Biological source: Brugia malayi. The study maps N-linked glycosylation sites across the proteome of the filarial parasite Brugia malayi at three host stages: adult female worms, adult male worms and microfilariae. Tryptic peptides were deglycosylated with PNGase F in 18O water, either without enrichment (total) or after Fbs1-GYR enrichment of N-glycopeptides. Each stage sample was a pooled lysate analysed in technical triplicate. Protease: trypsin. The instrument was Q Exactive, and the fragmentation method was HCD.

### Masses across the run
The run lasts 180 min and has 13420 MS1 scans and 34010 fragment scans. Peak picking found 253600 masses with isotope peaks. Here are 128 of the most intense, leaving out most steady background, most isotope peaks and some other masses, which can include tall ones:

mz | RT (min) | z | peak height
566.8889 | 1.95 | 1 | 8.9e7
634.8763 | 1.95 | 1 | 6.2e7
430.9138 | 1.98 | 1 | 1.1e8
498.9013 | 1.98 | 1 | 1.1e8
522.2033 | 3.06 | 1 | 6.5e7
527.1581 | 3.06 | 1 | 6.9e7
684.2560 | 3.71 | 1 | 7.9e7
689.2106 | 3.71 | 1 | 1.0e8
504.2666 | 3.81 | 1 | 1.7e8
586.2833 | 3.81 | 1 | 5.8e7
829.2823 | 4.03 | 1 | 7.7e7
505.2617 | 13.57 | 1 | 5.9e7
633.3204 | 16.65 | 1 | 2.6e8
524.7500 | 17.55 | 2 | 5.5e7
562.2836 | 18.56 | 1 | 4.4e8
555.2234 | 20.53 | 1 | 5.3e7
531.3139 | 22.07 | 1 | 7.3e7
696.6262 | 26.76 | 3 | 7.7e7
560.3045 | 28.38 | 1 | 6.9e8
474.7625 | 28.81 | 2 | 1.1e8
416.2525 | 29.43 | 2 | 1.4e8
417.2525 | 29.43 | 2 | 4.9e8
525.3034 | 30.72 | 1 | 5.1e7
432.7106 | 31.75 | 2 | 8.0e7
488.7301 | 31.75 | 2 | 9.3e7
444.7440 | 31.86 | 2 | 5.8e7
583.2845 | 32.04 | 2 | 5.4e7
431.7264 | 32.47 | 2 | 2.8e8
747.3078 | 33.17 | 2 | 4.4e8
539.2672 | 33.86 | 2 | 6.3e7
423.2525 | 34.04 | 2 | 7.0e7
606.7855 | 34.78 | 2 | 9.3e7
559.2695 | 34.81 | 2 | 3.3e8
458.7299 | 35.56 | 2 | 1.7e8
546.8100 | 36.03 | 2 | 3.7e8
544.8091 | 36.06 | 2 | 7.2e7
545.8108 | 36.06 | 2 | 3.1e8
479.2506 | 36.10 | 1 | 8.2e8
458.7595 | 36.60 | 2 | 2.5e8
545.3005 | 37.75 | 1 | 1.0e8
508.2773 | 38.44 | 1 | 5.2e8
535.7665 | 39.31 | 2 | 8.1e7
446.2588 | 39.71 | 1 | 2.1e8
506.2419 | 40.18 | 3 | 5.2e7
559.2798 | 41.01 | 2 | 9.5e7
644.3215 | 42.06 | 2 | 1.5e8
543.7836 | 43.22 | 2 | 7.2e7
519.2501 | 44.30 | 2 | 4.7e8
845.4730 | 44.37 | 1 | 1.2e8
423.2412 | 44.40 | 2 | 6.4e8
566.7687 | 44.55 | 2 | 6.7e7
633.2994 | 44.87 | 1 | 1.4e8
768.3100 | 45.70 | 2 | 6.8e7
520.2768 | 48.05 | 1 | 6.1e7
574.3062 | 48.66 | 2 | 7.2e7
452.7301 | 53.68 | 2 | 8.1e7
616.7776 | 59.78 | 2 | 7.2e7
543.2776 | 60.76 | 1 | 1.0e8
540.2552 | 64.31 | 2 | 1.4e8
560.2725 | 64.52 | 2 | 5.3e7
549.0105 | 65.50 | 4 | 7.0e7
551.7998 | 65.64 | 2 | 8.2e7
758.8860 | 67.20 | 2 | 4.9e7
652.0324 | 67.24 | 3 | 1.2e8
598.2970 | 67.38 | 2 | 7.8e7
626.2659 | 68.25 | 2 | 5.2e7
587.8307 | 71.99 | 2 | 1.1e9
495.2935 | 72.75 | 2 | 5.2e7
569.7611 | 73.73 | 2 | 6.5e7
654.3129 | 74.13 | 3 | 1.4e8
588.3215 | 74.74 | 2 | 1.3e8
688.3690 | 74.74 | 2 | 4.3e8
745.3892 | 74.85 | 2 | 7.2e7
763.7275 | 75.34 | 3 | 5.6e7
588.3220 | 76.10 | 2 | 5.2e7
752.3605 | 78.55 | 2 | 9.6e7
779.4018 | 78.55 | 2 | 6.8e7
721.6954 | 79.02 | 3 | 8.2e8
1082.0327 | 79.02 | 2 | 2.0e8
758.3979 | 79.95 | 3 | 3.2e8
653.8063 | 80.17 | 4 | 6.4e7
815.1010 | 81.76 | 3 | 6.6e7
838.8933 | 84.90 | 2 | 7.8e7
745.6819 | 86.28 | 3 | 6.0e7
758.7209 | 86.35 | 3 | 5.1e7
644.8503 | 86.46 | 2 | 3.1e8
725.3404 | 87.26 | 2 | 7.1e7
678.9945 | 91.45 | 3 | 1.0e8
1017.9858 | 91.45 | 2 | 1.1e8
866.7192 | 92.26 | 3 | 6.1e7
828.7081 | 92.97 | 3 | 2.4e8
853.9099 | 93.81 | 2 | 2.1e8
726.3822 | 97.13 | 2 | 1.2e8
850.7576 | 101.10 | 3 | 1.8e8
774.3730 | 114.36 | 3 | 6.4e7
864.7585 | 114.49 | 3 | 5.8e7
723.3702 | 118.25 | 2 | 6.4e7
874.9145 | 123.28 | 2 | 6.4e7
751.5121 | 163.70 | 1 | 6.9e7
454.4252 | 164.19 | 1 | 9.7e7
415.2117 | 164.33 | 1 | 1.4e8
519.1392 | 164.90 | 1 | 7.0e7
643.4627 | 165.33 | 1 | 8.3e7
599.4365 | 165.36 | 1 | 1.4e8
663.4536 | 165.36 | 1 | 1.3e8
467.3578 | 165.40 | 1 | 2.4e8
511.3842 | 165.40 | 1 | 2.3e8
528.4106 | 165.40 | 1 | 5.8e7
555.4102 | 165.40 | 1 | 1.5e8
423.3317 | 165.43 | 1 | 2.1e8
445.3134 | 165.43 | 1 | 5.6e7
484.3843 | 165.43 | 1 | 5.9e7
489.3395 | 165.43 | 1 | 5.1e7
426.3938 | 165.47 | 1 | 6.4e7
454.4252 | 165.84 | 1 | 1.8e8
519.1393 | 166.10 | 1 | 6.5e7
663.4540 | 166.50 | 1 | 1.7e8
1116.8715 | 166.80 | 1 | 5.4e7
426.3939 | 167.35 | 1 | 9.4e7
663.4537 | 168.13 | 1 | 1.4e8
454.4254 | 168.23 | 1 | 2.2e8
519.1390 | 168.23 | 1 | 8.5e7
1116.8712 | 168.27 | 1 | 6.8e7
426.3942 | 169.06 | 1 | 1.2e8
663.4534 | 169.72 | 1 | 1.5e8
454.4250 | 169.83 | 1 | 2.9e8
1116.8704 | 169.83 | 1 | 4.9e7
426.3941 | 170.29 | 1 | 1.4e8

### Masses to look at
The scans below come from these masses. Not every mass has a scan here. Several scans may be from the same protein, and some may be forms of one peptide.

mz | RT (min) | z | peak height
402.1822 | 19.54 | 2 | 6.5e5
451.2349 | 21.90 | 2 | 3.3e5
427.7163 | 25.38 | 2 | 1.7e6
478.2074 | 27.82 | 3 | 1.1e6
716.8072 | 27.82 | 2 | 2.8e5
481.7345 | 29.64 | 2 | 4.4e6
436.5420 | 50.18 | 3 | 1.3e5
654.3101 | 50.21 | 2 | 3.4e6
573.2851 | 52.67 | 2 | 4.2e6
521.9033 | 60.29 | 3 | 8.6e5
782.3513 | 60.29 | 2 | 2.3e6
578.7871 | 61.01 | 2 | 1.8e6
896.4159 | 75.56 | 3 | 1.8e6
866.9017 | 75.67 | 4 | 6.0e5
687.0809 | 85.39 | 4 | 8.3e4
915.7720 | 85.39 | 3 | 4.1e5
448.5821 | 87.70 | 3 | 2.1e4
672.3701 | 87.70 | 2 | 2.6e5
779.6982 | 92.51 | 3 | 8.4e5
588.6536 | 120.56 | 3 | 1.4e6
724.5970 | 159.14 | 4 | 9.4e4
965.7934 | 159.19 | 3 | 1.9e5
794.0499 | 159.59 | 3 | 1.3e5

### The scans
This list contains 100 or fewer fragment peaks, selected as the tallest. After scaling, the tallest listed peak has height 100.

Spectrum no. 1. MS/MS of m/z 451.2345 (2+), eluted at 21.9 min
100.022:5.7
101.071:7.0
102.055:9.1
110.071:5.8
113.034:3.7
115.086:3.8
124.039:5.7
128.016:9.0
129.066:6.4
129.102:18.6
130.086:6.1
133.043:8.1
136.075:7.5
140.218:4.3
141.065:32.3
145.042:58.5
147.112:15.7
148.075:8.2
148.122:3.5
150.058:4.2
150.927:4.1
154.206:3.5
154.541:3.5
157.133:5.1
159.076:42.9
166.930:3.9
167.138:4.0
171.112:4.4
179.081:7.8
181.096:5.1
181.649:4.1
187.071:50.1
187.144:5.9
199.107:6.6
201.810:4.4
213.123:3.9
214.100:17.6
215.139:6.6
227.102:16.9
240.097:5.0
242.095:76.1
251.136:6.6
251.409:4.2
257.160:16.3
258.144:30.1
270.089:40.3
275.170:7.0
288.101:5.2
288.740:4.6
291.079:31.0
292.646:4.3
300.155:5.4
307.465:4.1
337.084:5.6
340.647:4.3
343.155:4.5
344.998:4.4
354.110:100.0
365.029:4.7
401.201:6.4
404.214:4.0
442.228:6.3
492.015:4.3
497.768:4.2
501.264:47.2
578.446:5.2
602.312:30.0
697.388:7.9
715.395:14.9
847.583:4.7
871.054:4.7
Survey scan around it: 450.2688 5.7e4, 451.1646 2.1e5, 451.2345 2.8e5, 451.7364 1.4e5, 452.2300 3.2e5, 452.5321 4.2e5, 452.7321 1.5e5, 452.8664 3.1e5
Annotated peaks: [(147.112, "y1"), (275.170, "y2"), (404.214, "y3"), (501.264, "y4"), (251.136, "y4++"), (602.312, "y5"), (715.395, "y6"), (187.071, "b2"), (300.155, "b3"), (401.201, "b4"), (129.102, "y1-H2O"), (130.086, "y1-NH3"), (257.160, "y2-H2O"), (258.144, "y2-NH3"), (697.388, "y6-H2O"), (159.076, "a2"), (442.228, "precursor-H2O++"), (101.071, "Imm-Q"), (102.055, "Imm-E")]
Top candidate: GELTPEQK (near certain)
From: DnaJ homolog dnj-20 (Bma-dnj-20, A0A4E9F807)

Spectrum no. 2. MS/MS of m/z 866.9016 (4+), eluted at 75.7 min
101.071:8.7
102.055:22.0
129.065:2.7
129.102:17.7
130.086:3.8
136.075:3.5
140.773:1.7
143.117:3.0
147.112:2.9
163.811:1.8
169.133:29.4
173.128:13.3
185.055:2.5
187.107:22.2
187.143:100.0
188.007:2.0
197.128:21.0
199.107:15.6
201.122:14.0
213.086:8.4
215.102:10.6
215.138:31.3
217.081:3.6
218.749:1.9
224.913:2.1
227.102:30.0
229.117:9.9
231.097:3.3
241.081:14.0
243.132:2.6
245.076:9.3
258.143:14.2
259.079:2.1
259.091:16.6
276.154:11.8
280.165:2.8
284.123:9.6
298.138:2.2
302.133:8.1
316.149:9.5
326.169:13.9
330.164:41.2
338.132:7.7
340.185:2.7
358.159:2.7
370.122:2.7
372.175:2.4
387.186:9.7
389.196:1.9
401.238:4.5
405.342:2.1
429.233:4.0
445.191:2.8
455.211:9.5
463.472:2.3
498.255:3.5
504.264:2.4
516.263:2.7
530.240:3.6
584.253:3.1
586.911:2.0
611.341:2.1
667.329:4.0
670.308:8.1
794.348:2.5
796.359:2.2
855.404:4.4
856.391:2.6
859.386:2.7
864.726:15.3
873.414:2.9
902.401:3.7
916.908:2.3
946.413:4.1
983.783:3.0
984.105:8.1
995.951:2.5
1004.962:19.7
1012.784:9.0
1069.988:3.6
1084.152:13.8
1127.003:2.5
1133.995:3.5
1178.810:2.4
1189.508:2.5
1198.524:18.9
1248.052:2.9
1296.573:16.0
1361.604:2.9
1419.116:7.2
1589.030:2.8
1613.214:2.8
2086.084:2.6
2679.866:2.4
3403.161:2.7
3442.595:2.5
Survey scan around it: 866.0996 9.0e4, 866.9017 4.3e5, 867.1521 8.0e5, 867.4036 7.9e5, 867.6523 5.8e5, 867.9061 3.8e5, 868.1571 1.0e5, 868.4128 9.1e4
Annotated peaks: [(147.112, "y1"), (276.154, "y2"), (504.264, "y4"), (667.329, "y5"), (1004.962, "y16++"), (670.308, "y16+++"), (1133.995, "y18++"), (1198.524, "y19++"), (1248.052, "y20++"), (1296.573, "y21++"), (864.726, "y21+++"), (983.783, "y24+++"), (1012.784, "y25+++"), (1084.152, "y27+++"), (215.138, "b2"), (330.164, "b3"), (429.233, "b4"), (516.263, "b5"), (873.414, "b8"), (129.102, "y1-H2O"), (130.086, "y1-NH3"), (258.143, "y2-H2O"), (387.186, "y3-H2O"), (995.951, "y16-H2O++"), (1189.508, "y19-H2O++"), (197.128, "b2-H2O"), (498.255, "b5-H2O"), (611.341, "b6-H2O"), (855.404, "b8-H2O"), (187.143, "a2"), (401.238, "a4"), (173.128, "int(SL-CO)"), (187.107, "int(VS)"), (199.107, "int(EP-CO)"), (201.122, "int(SL)"), (215.102, "int(DV)"), (217.081, "int(DE-CO)"), (227.102, "int(EP)"), (229.117, "int(ID)"), (231.097, "int(EE-CO)"), (241.081, "int(EE-H2O)"), (243.132, "int(EI)"), (245.076, "int(DE)"), (259.091, "int(EE)"), (284.123, "int(DVS-H2O)"), (298.138, "int(SLD-H2O)"), (302.133, "int(DVS)"), (316.149, "int(SLD)"), (326.169, "int(EPV)"), (340.185, "int(PEI)"), (358.159, "int(LDE)"), (372.175, "int(EIE)"), (445.191, "int(SLDE)"), (455.211, "int(LDEP)"), (584.253, "int(PVEEE)"), (102.055, "Imm-E"), (136.075, "Imm-Y")]
Top candidate: TIDVSLDEPVEEEPEIEEEDKDKEYVEEK (near certain)
From: BMA-ENPL-1, isoform b (bma-enpl-1, A0A1P6C609)

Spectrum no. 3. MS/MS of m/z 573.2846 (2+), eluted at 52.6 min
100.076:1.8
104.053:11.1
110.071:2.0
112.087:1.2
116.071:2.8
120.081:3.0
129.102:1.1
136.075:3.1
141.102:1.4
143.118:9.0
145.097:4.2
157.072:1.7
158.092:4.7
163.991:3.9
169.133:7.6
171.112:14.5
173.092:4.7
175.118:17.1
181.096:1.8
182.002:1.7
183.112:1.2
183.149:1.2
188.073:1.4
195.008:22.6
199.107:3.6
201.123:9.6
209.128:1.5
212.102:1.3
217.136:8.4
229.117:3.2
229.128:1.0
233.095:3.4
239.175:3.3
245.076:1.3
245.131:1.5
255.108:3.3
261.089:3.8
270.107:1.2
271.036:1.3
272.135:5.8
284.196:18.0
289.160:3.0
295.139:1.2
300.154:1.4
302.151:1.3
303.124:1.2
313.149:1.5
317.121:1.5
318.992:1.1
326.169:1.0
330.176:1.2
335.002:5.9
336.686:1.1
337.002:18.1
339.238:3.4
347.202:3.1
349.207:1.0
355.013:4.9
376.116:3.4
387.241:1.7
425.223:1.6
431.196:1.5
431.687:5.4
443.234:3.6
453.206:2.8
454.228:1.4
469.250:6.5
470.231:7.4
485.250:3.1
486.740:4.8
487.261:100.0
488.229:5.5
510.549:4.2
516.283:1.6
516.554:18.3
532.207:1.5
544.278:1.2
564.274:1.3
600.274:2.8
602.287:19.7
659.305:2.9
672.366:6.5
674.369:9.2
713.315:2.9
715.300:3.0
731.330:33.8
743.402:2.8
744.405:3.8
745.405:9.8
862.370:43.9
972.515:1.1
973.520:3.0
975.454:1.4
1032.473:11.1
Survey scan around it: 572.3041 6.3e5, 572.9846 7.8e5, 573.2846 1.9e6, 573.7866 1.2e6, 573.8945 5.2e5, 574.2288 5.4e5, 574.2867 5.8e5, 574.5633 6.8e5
Annotated peaks: [(175.118, "y1"), (289.160, "y2"), (487.261, "y4"), (602.287, "y5"), (731.330, "y6"), (862.370, "y7"), (431.687, "y7++"), (975.454, "y8"), (488.229, "y8++"), (1032.473, "y9"), (171.112, "b2"), (284.196, "b3"), (544.278, "b5"), (659.305, "b6"), (158.092, "y1-NH3"), (272.135, "y2-NH3"), (469.250, "y4-H2O"), (470.231, "y4-NH3"), (713.315, "y6-H2O"), (143.118, "a2"), (516.283, "a5"), (564.274, "precursor-H2O++"), (181.096, "int(PT-H2O)"), (199.107, "int(PT)"), (217.136, "int(IM-CO)"), (233.095, "int(ME-CO)"), (245.076, "int(ED)"), (245.131, "int(IM)"), (261.089, "int(ME)"), (295.139, "int(PTN-H2O)"), (302.151, "int(GIM)"), (313.149, "int(PTN)"), (376.116, "int(MED)"), (431.196, "int(GIME)"), (104.053, "Imm-M"), (112.087, "Imm-R-NH3")]
Top candidate: LGIMEDPTNR (near certain)
From: BMA-ENPL-1, isoform b (bma-enpl-1, A0A1P6C609)

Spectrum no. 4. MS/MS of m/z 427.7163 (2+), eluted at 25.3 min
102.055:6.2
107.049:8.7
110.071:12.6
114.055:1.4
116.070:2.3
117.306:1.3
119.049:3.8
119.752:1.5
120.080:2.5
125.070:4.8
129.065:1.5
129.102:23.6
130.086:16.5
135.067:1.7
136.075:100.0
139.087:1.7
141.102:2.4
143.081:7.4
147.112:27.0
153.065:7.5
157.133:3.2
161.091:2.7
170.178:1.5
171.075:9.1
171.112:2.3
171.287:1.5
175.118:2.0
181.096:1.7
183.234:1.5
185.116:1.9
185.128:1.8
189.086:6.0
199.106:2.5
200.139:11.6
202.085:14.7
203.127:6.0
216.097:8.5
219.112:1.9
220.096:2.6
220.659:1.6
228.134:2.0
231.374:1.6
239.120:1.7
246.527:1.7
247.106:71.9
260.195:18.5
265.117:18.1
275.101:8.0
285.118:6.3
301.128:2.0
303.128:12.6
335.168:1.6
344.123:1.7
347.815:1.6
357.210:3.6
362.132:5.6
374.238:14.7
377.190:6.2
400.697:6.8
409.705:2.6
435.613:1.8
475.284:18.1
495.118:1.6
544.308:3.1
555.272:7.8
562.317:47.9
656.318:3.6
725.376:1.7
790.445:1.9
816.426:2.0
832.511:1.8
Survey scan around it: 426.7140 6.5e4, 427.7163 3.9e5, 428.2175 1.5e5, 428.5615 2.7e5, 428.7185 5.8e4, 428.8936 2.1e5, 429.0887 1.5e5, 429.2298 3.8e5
Annotated peaks: [(147.112, "y1"), (260.195, "y2"), (374.238, "y3"), (475.284, "y4"), (562.317, "y5"), (725.376, "y6"), (129.102, "y1-H2O"), (130.086, "y1-NH3"), (357.210, "y3-NH3"), (544.308, "y5-H2O"), (275.101, "b2-H2O"), (362.132, "b3-H2O"), (102.055, "a1"), (265.117, "a2"), (161.091, "int(ST-CO)"), (171.075, "int(ST-H2O)"), (189.086, "int(ST)"), (200.139, "int(NI-CO)"), (216.097, "int(TN)"), (228.134, "int(NI)"), (285.118, "int(STN-H2O)"), (303.128, "int(STN)"), (136.075, "Imm-Y")]
Top candidate: EYSTNIK (near certain)
From: BMA-ENPL-1, isoform b (bma-enpl-1, A0A1P6C609)

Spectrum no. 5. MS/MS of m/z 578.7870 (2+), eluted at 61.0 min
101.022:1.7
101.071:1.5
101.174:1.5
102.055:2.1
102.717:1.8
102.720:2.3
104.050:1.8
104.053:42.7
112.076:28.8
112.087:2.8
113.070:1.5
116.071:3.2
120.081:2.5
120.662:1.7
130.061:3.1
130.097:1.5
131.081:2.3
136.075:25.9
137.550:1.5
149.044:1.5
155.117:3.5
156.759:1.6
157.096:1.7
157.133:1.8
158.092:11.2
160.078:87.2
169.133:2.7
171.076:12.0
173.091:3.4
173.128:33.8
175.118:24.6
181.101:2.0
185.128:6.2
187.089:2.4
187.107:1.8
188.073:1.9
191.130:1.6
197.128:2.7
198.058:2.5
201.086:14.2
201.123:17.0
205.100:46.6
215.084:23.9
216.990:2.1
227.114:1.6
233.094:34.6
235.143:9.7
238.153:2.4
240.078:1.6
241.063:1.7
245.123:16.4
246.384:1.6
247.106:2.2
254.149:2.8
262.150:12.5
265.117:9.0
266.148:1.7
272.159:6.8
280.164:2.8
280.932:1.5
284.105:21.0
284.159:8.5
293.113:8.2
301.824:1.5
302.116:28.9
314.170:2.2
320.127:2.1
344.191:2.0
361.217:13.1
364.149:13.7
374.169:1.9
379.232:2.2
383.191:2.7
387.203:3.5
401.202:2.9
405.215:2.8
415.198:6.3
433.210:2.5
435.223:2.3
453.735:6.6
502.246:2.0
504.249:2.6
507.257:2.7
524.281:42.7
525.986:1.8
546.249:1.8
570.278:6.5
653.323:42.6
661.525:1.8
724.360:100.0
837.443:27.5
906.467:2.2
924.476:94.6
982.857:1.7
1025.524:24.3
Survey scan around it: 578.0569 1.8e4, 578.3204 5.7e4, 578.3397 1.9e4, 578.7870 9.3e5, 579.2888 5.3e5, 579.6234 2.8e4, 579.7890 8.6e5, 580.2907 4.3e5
Annotated peaks: [(175.118, "y1"), (262.150, "y2"), (361.217, "y3"), (524.281, "y4"), (653.323, "y5"), (724.360, "y6"), (837.443, "y7"), (924.476, "y8"), (1025.524, "y9"), (233.094, "b2"), (320.127, "b3"), (433.210, "b4"), (504.249, "b5"), (158.092, "y1-NH3"), (245.123, "y2-NH3"), (344.191, "y3-NH3"), (507.257, "y4-NH3"), (906.467, "y8-H2O"), (453.735, "y8-H2O++"), (215.084, "b2-H2O"), (302.116, "b3-H2O"), (415.198, "b4-H2O"), (205.100, "a2"), (405.215, "a4"), (157.133, "int(LA-CO)"), (173.091, "int(AE-CO)"), (173.128, "int(SL-CO)"), (185.128, "int(LA)"), (187.107, "int(VS)"), (201.086, "int(AE)"), (201.123, "int(SL)"), (254.149, "int(SLA-H2O)"), (265.117, "int(EY-CO)"), (272.159, "int(SLA)"), (293.113, "int(EY)"), (314.170, "int(LAE)"), (364.149, "int(AEY)"), (401.202, "int(SLAE)"), (102.055, "Imm-E"), (104.053, "Imm-M"), (112.087, "Imm-R-NH3"), (136.075, "Imm-Y")]
Top candidate: MTSLAEYVSR (near certain)
From: BMA-ENPL-1, isoform b (bma-enpl-1, A0A1P6C609)

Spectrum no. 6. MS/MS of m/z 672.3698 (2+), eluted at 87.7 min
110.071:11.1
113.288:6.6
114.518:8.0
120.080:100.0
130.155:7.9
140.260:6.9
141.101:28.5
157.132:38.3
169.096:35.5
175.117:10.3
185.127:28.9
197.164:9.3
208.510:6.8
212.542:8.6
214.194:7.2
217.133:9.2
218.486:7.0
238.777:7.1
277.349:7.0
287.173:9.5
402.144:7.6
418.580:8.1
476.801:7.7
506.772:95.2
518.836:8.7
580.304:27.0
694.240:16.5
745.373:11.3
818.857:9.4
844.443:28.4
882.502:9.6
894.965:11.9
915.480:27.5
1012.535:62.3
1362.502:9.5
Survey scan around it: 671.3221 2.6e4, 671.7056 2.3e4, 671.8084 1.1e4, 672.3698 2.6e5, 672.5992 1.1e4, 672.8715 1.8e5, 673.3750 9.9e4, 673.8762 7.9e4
Annotated peaks: [(175.117, "y1"), (745.373, "y6"), (844.443, "y7"), (915.480, "y8"), (1012.535, "y9"), (506.772, "y9++"), (580.304, "y10++"), (185.127, "b2"), (157.132, "a2"), (141.101, "int(PA-CO)"), (169.096, "int(PA)"), (120.080, "Imm-F")]
Top candidate: ALFPAVDENVLR (near certain)
From: DNA topoisomerase 2 (Bm5019, A0A0J9XU95)

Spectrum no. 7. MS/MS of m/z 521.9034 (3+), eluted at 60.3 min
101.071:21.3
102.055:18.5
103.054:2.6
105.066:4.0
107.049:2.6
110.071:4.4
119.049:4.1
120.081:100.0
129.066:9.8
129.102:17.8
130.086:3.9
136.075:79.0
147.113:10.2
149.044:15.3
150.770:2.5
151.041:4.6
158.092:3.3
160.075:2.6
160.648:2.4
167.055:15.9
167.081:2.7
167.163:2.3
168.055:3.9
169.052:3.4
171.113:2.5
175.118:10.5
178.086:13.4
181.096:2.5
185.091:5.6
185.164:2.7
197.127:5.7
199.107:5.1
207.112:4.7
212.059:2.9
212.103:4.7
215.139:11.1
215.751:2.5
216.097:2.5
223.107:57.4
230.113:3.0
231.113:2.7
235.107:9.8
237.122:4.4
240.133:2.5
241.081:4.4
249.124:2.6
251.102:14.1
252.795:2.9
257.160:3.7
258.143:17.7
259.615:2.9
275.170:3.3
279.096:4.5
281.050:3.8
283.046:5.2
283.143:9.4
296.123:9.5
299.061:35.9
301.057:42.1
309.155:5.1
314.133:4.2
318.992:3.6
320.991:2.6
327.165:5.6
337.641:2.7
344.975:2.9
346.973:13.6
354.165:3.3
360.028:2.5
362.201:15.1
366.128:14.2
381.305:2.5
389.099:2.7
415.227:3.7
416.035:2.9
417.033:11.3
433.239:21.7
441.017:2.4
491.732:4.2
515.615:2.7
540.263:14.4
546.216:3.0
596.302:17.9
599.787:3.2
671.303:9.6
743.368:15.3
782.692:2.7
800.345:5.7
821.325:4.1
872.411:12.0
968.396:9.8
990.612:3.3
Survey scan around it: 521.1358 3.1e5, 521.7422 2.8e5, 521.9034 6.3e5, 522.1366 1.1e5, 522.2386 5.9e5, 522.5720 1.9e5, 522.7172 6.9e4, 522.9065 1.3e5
Annotated peaks: [(147.113, "y1"), (275.170, "y2"), (362.201, "y3"), (433.239, "y4"), (596.302, "y5"), (743.368, "y6"), (872.411, "y7"), (599.787, "y10++"), (251.102, "b2"), (366.128, "b3"), (821.325, "b7"), (968.396, "b8"), (129.102, "y1-H2O"), (130.086, "y1-NH3"), (257.160, "y2-H2O"), (258.143, "y2-NH3"), (415.227, "y4-H2O"), (491.732, "y8-H2O++"), (546.216, "b5-H2O"), (223.107, "a2"), (171.113, "int(PT-CO)"), (181.096, "int(PT-H2O)"), (199.107, "int(PT)"), (207.112, "int(YA-CO)"), (212.103, "int(TQ-H2O)"), (216.097, "int(SQ)"), (230.113, "int(TQ)"), (235.107, "int(YA)"), (279.096, "int(YD)"), (296.123, "int(DPT-H2O)"), (309.155, "int(PTQ-H2O)"), (314.133, "int(DPT)"), (327.165, "int(PTQ)"), (101.071, "Imm-Q"), (102.055, "Imm-E"), (120.081, "Imm-F"), (136.075, "Imm-Y")]
Top candidate: SYDPTQEFYASQK (near certain)
From: BMA-ENPL-1, isoform b (bma-enpl-1, A0A1P6C609)

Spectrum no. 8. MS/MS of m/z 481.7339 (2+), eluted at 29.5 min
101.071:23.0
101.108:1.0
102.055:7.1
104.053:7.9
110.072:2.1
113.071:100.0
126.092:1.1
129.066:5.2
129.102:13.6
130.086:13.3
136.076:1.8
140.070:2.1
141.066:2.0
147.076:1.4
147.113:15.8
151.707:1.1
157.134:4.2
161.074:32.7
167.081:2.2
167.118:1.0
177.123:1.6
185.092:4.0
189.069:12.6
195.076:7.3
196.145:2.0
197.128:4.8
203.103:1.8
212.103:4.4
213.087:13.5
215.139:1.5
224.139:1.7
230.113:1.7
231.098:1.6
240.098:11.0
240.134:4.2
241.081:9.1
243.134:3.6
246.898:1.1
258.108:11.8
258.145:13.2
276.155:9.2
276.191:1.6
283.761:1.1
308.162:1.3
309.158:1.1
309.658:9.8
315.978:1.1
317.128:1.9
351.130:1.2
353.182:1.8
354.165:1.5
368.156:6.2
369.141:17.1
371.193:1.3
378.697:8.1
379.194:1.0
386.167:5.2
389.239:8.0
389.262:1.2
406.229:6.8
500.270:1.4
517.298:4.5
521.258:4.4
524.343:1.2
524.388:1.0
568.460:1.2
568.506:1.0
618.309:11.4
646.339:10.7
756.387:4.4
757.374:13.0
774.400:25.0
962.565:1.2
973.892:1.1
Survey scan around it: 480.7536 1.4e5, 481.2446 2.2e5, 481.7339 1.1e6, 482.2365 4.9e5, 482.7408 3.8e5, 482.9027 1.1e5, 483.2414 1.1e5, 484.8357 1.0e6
Annotated peaks: [(147.113, "y1"), (276.155, "y2"), (389.239, "y3"), (517.298, "y4"), (646.339, "y5"), (774.400, "y6"), (189.069, "b2"), (317.128, "b3"), (129.102, "y1-H2O"), (130.086, "y1-NH3"), (258.145, "y2-H2O"), (500.270, "y4-NH3"), (756.387, "y6-H2O"), (757.374, "y6-NH3"), (378.697, "y6-H2O++"), (379.194, "y6-NH3++"), (161.074, "a2"), (353.182, "int(EQL-H2O)"), (368.156, "int(QEQ-H2O)"), (371.193, "int(EQL)"), (386.167, "int(QEQ)"), (101.071, "Imm-Q"), (101.108, "Imm-K"), (102.055, "Imm-E"), (104.053, "Imm-M")]
Top candidate: GMQEQLEK (near certain)
From: BMA-ENPL-1, isoform b (bma-enpl-1, A0A1P6C609)

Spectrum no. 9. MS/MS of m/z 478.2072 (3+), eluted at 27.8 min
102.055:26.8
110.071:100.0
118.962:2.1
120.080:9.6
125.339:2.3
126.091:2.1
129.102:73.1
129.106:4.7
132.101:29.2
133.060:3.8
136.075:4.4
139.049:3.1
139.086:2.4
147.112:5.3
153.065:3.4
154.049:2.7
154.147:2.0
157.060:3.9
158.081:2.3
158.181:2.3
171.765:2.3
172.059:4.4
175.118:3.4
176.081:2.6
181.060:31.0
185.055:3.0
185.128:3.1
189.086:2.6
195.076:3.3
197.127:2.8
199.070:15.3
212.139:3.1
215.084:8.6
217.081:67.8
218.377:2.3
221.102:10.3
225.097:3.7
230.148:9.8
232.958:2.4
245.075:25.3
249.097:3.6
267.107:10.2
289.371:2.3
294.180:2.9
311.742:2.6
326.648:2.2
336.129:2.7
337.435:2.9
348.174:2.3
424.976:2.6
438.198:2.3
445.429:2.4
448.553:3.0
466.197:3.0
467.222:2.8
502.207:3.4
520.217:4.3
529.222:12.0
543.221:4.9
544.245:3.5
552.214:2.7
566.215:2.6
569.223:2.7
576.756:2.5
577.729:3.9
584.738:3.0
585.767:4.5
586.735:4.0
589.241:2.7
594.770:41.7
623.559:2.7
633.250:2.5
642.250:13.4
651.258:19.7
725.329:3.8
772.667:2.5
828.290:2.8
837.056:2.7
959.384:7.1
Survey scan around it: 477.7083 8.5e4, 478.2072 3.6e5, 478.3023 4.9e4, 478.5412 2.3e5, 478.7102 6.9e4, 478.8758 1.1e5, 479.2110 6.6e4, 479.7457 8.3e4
Annotated peaks: [(132.101, "y1"), (348.174, "y3"), (959.384, "y8"), (544.245, "y9++"), (594.770, "y10++"), (245.075, "b2"), (589.241, "b5"), (543.221, "b9++"), (586.735, "b10++"), (651.258, "b11++"), (467.222, "y4-H2O"), (585.767, "y10-H2O++"), (577.729, "b10-H2O++"), (642.250, "b11-H2O++"), (217.081, "a2"), (212.139, "int(TK-H2O)"), (225.097, "int(HS)"), (230.148, "int(TK)"), (249.097, "int(EH-H2O)"), (267.107, "int(EH)"), (102.055, "Imm-E"), (110.071, "Imm-H")]
Top candidate: DETKDETEHSEL (near certain)
From: BMA-ENPL-1, isoform b (bma-enpl-1, A0A1P6C609)

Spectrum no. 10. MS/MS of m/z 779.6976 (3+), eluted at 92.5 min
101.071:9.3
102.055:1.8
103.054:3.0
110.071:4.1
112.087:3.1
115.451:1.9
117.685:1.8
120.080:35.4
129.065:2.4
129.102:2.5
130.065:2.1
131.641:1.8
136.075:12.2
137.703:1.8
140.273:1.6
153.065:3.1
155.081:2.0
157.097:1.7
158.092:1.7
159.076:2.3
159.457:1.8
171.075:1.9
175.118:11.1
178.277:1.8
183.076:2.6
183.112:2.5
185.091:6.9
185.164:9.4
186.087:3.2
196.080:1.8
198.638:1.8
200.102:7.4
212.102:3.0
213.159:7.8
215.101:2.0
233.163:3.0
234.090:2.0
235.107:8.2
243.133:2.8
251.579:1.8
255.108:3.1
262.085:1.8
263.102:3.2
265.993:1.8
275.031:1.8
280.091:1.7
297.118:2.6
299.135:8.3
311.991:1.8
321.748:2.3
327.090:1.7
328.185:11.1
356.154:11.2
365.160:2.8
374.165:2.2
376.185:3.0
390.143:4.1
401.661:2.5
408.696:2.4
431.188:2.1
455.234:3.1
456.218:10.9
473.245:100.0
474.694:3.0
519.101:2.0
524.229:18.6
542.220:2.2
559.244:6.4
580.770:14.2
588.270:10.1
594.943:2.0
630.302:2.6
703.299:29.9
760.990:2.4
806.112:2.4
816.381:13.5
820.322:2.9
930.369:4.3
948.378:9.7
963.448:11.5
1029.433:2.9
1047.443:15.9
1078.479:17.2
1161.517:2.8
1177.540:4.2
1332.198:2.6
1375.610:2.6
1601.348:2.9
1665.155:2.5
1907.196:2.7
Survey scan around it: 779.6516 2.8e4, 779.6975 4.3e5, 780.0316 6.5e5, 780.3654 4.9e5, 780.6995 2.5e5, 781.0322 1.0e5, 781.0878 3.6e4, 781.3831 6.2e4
Annotated peaks: [(175.118, "y1"), (473.245, "y4"), (588.270, "y5"), (703.299, "y6"), (816.381, "y7"), (408.696, "y7++"), (963.448, "y8"), (1078.479, "y9"), (1177.540, "y10"), (159.076, "b2"), (374.165, "b4"), (431.188, "b5"), (559.244, "b6"), (820.322, "b8"), (948.378, "b9"), (1047.443, "b10"), (158.092, "y1-NH3"), (455.234, "y4-H2O"), (456.218, "y4-NH3"), (356.154, "b4-H2O"), (542.220, "b6-NH3"), (930.369, "b9-H2O"), (1029.433, "b10-H2O"), (157.097, "int(PS-CO)"), (185.091, "int(PS)"), (185.164, "int(VL-CO)"), (186.087, "int(QG)"), (213.159, "int(VL)"), (215.101, "int(VD)"), (234.090, "int(C[Carbamidomethyl]T-CO)"), (235.107, "int(DF-CO)"), (262.085, "int(C[Carbamidomethyl]T)"), (263.102, "int(DF)"), (299.135, "int(PSN)"), (328.185, "int(LVD)"), (376.185, "int(DFI)"), (390.143, "int(QC[Carbamidomethyl]T)"), (101.071, "Imm-Q"), (112.087, "Imm-R-NH3"), (120.080, "Imm-F")]
Top candidate: TGSQGQC[Carbamidomethyl]TQVLVDFIDDPSNR (near certain)
From: Small ribosomal subunit protein eS28 (bma-rps-28, A0A0K0J071)

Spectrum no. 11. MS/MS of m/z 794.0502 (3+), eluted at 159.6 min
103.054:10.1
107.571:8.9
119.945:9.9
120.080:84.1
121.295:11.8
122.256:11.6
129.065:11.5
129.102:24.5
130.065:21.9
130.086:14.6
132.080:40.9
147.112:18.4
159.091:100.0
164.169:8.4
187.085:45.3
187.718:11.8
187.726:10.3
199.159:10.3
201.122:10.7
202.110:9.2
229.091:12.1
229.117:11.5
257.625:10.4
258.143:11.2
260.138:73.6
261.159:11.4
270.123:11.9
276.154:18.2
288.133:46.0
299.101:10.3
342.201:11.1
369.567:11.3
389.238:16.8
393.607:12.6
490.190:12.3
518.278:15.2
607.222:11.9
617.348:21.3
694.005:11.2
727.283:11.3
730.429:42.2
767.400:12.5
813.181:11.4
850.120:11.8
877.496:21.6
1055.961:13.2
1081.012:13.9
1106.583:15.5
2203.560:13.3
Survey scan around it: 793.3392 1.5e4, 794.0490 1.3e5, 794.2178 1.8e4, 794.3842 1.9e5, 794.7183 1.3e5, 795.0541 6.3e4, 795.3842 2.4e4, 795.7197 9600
Annotated peaks: [(147.112, "y1"), (276.154, "y2"), (389.238, "y3"), (518.278, "y4"), (617.348, "y5"), (730.429, "y6"), (877.496, "y7"), (288.133, "b2"), (490.190, "b4"), (129.102, "y1-H2O"), (130.086, "y1-NH3"), (258.143, "y2-H2O"), (270.123, "b2-H2O"), (260.138, "a2"), (201.122, "int(DL-CO)"), (229.091, "int(NN)"), (229.117, "int(DL)"), (261.159, "int(FL)"), (342.201, "int(LVE)"), (120.080, "Imm-F"), (159.091, "Imm-W")]
Top candidate: TWSDLWEEDLNNFLVELEK (near certain)
From: DNA topoisomerase 2 (Bm5019, A0A0J9XU95)

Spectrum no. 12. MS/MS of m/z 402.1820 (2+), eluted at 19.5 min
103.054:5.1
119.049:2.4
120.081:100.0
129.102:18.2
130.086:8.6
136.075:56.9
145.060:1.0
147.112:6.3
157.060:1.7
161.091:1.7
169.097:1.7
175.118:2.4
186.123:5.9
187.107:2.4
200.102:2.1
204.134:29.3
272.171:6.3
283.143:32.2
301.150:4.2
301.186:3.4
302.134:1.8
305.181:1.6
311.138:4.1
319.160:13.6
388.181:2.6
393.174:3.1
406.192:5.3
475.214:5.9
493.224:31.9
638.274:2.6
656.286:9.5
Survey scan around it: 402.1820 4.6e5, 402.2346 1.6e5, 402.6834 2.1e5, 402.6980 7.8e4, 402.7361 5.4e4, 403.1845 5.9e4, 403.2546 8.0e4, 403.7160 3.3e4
Annotated peaks: [(147.112, "y1"), (204.134, "y2"), (319.160, "y3"), (406.192, "y4"), (493.224, "y5"), (656.286, "y6"), (311.138, "b2"), (129.102, "y1-H2O"), (130.086, "y1-NH3"), (186.123, "y2-H2O"), (187.107, "y2-NH3"), (301.150, "y3-H2O"), (302.134, "y3-NH3"), (388.181, "y4-H2O"), (475.214, "y5-H2O"), (638.274, "y6-H2O"), (283.143, "a2"), (393.174, "precursor-H2O++"), (120.081, "Imm-F"), (136.075, "Imm-Y")]
Top candidate: FYSSN[Deamidated]GK (near certain)
From: BMA-ENPL-1, isoform b (bma-enpl-1, A0A1P6C609)

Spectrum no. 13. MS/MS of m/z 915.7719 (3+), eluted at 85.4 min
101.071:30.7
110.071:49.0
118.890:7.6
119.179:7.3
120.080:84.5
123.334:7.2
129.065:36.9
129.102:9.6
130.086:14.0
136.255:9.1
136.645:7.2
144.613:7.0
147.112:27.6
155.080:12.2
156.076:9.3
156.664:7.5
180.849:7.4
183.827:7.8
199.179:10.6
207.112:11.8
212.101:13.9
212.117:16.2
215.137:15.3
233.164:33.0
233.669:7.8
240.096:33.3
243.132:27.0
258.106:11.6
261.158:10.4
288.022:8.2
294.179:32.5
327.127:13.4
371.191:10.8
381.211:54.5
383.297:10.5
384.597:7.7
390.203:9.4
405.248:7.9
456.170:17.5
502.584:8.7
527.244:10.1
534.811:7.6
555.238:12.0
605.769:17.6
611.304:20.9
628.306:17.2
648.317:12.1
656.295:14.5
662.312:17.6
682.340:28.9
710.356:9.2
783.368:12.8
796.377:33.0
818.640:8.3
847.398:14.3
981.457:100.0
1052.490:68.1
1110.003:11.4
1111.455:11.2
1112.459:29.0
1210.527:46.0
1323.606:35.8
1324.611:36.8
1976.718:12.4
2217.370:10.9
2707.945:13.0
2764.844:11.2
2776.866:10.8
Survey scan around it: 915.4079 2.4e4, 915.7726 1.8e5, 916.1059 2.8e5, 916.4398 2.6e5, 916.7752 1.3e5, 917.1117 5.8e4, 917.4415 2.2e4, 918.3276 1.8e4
Annotated peaks: [(147.112, "y1"), (294.179, "y2"), (381.211, "y3"), (611.304, "y5"), (682.340, "y6"), (796.377, "y7"), (981.457, "y9"), (1052.490, "y10"), (261.158, "b2"), (390.203, "b3"), (656.295, "b5"), (1111.455, "b10"), (1210.527, "b11"), (605.769, "b11++"), (1323.606, "b12"), (662.312, "b12++"), (783.368, "b14++"), (847.398, "b15++"), (129.102, "y1-H2O"), (130.086, "y1-NH3"), (1110.003, "b21-NH3++"), (233.164, "a2"), (628.306, "a5"), (129.065, "int(AG)"), (155.080, "int(PG)"), (212.101, "int(PGG)"), (215.137, "int(LE-CO)"), (240.096, "int(EQ-H2O)"), (243.132, "int(LE)"), (258.106, "int(EQ)"), (327.127, "int(PGGD)"), (371.191, "int(LEQ)"), (456.170, "int(PGGDE)"), (555.238, "int(PGGDEV)"), (101.071, "Imm-Q"), (110.071, "Imm-H"), (120.080, "Imm-F"), (1324.611, "b12 13C")]
Top candidate: FLEEHPGGDEVLLEQAGQNATESFK (near certain)
From: Cytochrome b5 (bma-cytb-5.2, A0A0K0JLT9)

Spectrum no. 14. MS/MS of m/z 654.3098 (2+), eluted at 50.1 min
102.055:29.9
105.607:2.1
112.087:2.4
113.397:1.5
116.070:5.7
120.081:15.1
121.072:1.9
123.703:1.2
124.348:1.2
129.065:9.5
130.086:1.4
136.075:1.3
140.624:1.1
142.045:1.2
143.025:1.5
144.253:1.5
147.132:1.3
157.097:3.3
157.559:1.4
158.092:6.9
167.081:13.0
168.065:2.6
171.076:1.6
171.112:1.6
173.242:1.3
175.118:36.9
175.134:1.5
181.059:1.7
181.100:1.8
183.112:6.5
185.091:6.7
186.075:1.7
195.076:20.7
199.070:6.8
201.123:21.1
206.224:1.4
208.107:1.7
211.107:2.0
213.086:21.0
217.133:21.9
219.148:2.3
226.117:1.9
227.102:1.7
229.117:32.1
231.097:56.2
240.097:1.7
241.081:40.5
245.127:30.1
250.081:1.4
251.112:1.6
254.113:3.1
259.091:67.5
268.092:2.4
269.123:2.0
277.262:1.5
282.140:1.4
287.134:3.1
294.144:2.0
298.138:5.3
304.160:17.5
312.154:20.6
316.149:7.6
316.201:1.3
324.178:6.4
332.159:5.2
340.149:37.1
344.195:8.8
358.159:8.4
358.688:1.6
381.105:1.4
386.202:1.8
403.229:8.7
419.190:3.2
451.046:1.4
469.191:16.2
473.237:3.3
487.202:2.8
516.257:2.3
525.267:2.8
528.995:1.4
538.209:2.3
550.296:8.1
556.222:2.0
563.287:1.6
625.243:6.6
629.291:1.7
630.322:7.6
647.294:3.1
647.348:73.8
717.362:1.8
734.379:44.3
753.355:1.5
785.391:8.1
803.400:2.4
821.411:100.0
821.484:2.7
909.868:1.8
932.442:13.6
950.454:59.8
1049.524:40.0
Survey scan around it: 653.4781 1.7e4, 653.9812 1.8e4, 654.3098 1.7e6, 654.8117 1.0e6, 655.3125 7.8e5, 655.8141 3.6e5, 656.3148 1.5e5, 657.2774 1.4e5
Annotated peaks: [(175.118, "y1"), (304.160, "y2"), (403.229, "y3"), (550.296, "y4"), (647.348, "y5"), (324.178, "y5++"), (734.379, "y6"), (821.411, "y7"), (950.454, "y8"), (1049.524, "y9"), (525.267, "y9++"), (259.091, "b2"), (358.159, "b3"), (487.202, "b4"), (158.092, "y1-NH3"), (287.134, "y2-NH3"), (386.202, "y3-NH3"), (630.322, "y5-NH3"), (358.688, "y6-H2O++"), (803.400, "y7-H2O"), (932.442, "y8-H2O"), (516.257, "y9-H2O++"), (241.081, "b2-H2O"), (340.149, "b3-H2O"), (469.191, "b4-H2O"), (556.222, "b5-H2O"), (102.055, "a1"), (231.097, "a2"), (157.097, "int(SP-CO)"), (167.081, "int(SP-H2O)"), (185.091, "int(SP)"), (201.123, "int(EV-CO)"), (211.107, "int(EV-H2O)"), (217.133, "int(PF-CO)"), (229.117, "int(EV)"), (245.127, "int(PF)"), (298.138, "int(VES-H2O)"), (316.149, "int(VES)"), (332.159, "int(SPF)"), (344.195, "int(PFV)"), (419.190, "int(SSPF)"), (473.237, "int(PFVE)"), (112.087, "Imm-R-NH3"), (120.081, "Imm-F")]
Top candidate: EEVESSPFVER (near certain)
From: BMA-ENPL-1, isoform b (bma-enpl-1, A0A1P6C609)

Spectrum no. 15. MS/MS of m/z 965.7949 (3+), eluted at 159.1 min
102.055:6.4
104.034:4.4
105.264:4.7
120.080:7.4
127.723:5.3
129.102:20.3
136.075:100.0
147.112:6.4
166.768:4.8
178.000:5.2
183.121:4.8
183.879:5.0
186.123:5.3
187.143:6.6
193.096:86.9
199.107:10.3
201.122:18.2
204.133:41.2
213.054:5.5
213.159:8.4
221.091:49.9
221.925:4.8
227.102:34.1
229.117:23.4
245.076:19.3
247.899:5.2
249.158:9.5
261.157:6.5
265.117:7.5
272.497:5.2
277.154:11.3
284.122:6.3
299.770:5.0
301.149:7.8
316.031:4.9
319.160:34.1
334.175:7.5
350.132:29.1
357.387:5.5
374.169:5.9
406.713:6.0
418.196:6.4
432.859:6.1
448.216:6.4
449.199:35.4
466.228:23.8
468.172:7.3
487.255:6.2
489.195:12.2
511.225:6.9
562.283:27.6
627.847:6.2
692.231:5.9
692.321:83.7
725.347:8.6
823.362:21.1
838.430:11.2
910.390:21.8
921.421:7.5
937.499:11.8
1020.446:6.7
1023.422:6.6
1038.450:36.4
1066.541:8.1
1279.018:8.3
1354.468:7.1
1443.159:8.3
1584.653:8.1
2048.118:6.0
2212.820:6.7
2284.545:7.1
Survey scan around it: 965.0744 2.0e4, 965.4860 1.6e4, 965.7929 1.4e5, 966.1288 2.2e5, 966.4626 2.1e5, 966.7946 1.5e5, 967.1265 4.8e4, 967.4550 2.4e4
Annotated peaks: [(147.112, "y1"), (204.133, "y2"), (319.160, "y3"), (466.228, "y4"), (692.321, "y6"), (823.362, "y7"), (910.390, "y8"), (1038.450, "y9"), (221.091, "b2"), (350.132, "b3"), (449.199, "b4"), (562.283, "b5"), (725.347, "b6"), (838.430, "b7"), (937.499, "b8"), (1066.541, "b9"), (129.102, "y1-H2O"), (186.123, "y2-H2O"), (301.149, "y3-H2O"), (448.216, "y4-H2O"), (1020.446, "y9-H2O"), (193.096, "a2"), (199.107, "int(PE-CO)"), (201.122, "int(EV-CO)"), (213.159, "int(VL)"), (227.102, "int(PE)"), (229.117, "int(EV)"), (245.076, "int(DE)"), (249.158, "int(LY-CO)"), (265.117, "int(YT)"), (277.154, "int(LY)"), (374.169, "int(PEF)"), (489.195, "int(PEFD)"), (102.055, "Imm-E"), (120.080, "Imm-F"), (136.075, "Imm-Y")]
Top candidate: GYEVLYLVEAVDEYTIQSMPEFDGK (near certain)
From: BMA-ENPL-1, isoform b (bma-enpl-1, A0A1P6C609)

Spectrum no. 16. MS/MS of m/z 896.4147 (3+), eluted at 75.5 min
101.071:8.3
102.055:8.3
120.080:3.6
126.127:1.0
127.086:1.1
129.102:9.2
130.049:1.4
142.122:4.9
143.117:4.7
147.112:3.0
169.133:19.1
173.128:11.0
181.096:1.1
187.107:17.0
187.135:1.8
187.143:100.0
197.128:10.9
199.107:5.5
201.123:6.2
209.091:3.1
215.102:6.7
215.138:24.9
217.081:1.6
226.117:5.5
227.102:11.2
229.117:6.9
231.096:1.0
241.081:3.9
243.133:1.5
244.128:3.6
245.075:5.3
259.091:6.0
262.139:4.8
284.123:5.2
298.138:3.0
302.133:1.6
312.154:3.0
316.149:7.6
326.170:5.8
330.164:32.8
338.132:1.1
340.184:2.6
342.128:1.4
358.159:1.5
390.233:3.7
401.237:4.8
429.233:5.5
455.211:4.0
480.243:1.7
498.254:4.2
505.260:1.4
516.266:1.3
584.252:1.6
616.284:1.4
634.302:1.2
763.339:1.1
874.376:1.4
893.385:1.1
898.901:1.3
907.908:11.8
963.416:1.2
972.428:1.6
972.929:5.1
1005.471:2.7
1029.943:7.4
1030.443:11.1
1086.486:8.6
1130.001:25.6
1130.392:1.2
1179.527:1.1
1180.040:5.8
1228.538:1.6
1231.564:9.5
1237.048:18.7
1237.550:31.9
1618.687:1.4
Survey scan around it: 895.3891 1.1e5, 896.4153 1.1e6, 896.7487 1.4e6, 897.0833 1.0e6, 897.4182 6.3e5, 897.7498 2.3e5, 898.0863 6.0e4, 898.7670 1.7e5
Compared with scan 2, the neutral mass is about 777.36 Da lighter. Recurring here: that scan's b2, b3, b4, b5 and y1. Shifted by that mass, divided by the ion's charge: scan 2's y16++ to 616.284 (y10++ here), y21++ to 907.908 (y15++ here).
Annotated peaks: [(147.112, "y1"), (262.139, "y2"), (390.233, "y3"), (505.260, "y4"), (634.302, "y5"), (763.339, "y6"), (1005.471, "y8"), (1231.564, "y10"), (616.284, "y10++"), (1618.687, "y13"), (907.908, "y15++"), (972.428, "y16++"), (1029.943, "y17++"), (1086.486, "y18++"), (1130.001, "y19++"), (1179.527, "y20++"), (1237.048, "y21++"), (215.138, "b2"), (330.164, "b3"), (429.233, "b4"), (516.266, "b5"), (129.102, "y1-H2O"), (244.128, "y2-H2O"), (187.107, "y3-NH3++"), (874.376, "y7-H2O"), (898.901, "y15-H2O++"), (963.416, "y16-H2O++"), (1228.538, "y21-NH3++"), (197.128, "b2-H2O"), (312.154, "b3-H2O"), (498.254, "b5-H2O"), (187.143, "a2"), (401.237, "a4"), (173.128, "int(SL-CO)"), (199.107, "int(EP-CO)"), (201.123, "int(SL)"), (209.091, "int(EP-H2O)"), (215.102, "int(DV)"), (217.081, "int(DE-CO)"), (227.102, "int(EP)"), (229.117, "int(ID)"), (231.096, "int(EE-CO)"), (241.081, "int(EE-H2O)"), (243.133, "int(EI)"), (245.075, "int(DE)"), (259.091, "int(EE)"), (284.123, "int(DVS-H2O)"), (298.138, "int(SLD-H2O)"), (302.133, "int(DVS)"), (316.149, "int(SLD)"), (326.170, "int(EPV)"), (340.184, "int(PEI)"), (342.128, "int(DEP)"), (358.159, "int(LDE)"), (455.211, "int(LDEP)"), (584.252, "int(PVEEE)"), (102.055, "Imm-E"), (1030.443, "y17++ 13C"), (1237.550, "y21++ 13C")]
Top candidate: TIDVSLDEPVEEEPEIEEEDKDK (near certain)
From: BMA-ENPL-1, isoform b (bma-enpl-1, A0A1P6C609)

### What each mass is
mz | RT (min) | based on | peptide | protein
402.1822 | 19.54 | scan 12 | FYSSN[Deamidated]GK | bma-enpl-1
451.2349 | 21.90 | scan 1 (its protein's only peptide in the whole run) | GELTPEQK | Bma-dnj-20 (rests on one peptide)
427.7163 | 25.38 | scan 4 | EYSTNIK | bma-enpl-1
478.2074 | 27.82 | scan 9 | DETKDETEHSEL | bma-enpl-1
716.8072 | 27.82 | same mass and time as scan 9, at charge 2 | DETKDETEHSEL | bma-enpl-1
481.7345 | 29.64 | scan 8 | GMQEQLEK | bma-enpl-1
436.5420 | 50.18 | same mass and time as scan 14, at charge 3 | EEVESSPFVER | bma-enpl-1
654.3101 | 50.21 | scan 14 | EEVESSPFVER | bma-enpl-1
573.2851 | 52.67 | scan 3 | LGIMEDPTNR | bma-enpl-1
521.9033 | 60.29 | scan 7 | SYDPTQEFYASQK | bma-enpl-1
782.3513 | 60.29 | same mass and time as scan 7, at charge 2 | SYDPTQEFYASQK | bma-enpl-1
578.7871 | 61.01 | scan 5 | MTSLAEYVSR | bma-enpl-1
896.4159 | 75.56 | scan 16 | TIDVSLDEPVEEEPEIEEEDKDK | bma-enpl-1
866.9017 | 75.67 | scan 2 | TIDVSLDEPVEEEPEIEEEDKDKEYVEEK | bma-enpl-1
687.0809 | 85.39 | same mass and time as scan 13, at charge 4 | FLEEHPGGDEVLLEQAGQNATESFK | bma-cytb-5.2
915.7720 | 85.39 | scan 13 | FLEEHPGGDEVLLEQAGQNATESFK | bma-cytb-5.2
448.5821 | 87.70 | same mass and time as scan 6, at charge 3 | ALFPAVDENVLR | DNA topoisomerase 2 (A0A0J9XU95)
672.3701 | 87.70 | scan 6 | ALFPAVDENVLR | DNA topoisomerase 2 (A0A0J9XU95)
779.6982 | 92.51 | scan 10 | TGSQGQC[Carbamidomethyl]TQVLVDFIDDPSNR | bma-rps-28
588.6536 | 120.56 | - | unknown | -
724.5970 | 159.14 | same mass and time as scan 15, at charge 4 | GYEVLYLVEAVDEYTIQSMPEFDGK | bma-enpl-1
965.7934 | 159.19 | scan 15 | GYEVLYLVEAVDEYTIQSMPEFDGK | bma-enpl-1
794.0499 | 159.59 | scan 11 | TWSDLWEEDLNNFLVELEK | DNA topoisomerase 2 (A0A0J9XU95)

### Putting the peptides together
- Scans 2, 3, 4, 5, 7, 8, 9, 12, 14, 15 and 16: 11 peptides of BMA-ENPL-1, isoform b (bma-enpl-1, A0A1P6C609). These scans cover residues 490-506, 515-521, 524-533, 550-560, 565-589, 609-616, 673-685 and 749-789 of its 789 residues.
- Scans 6 and 11: 2 peptides of DNA topoisomerase 2 (Bm5019, A0A0J9XU95). These scans cover residues 866-877 and 1225-1243 of its 1570 residues.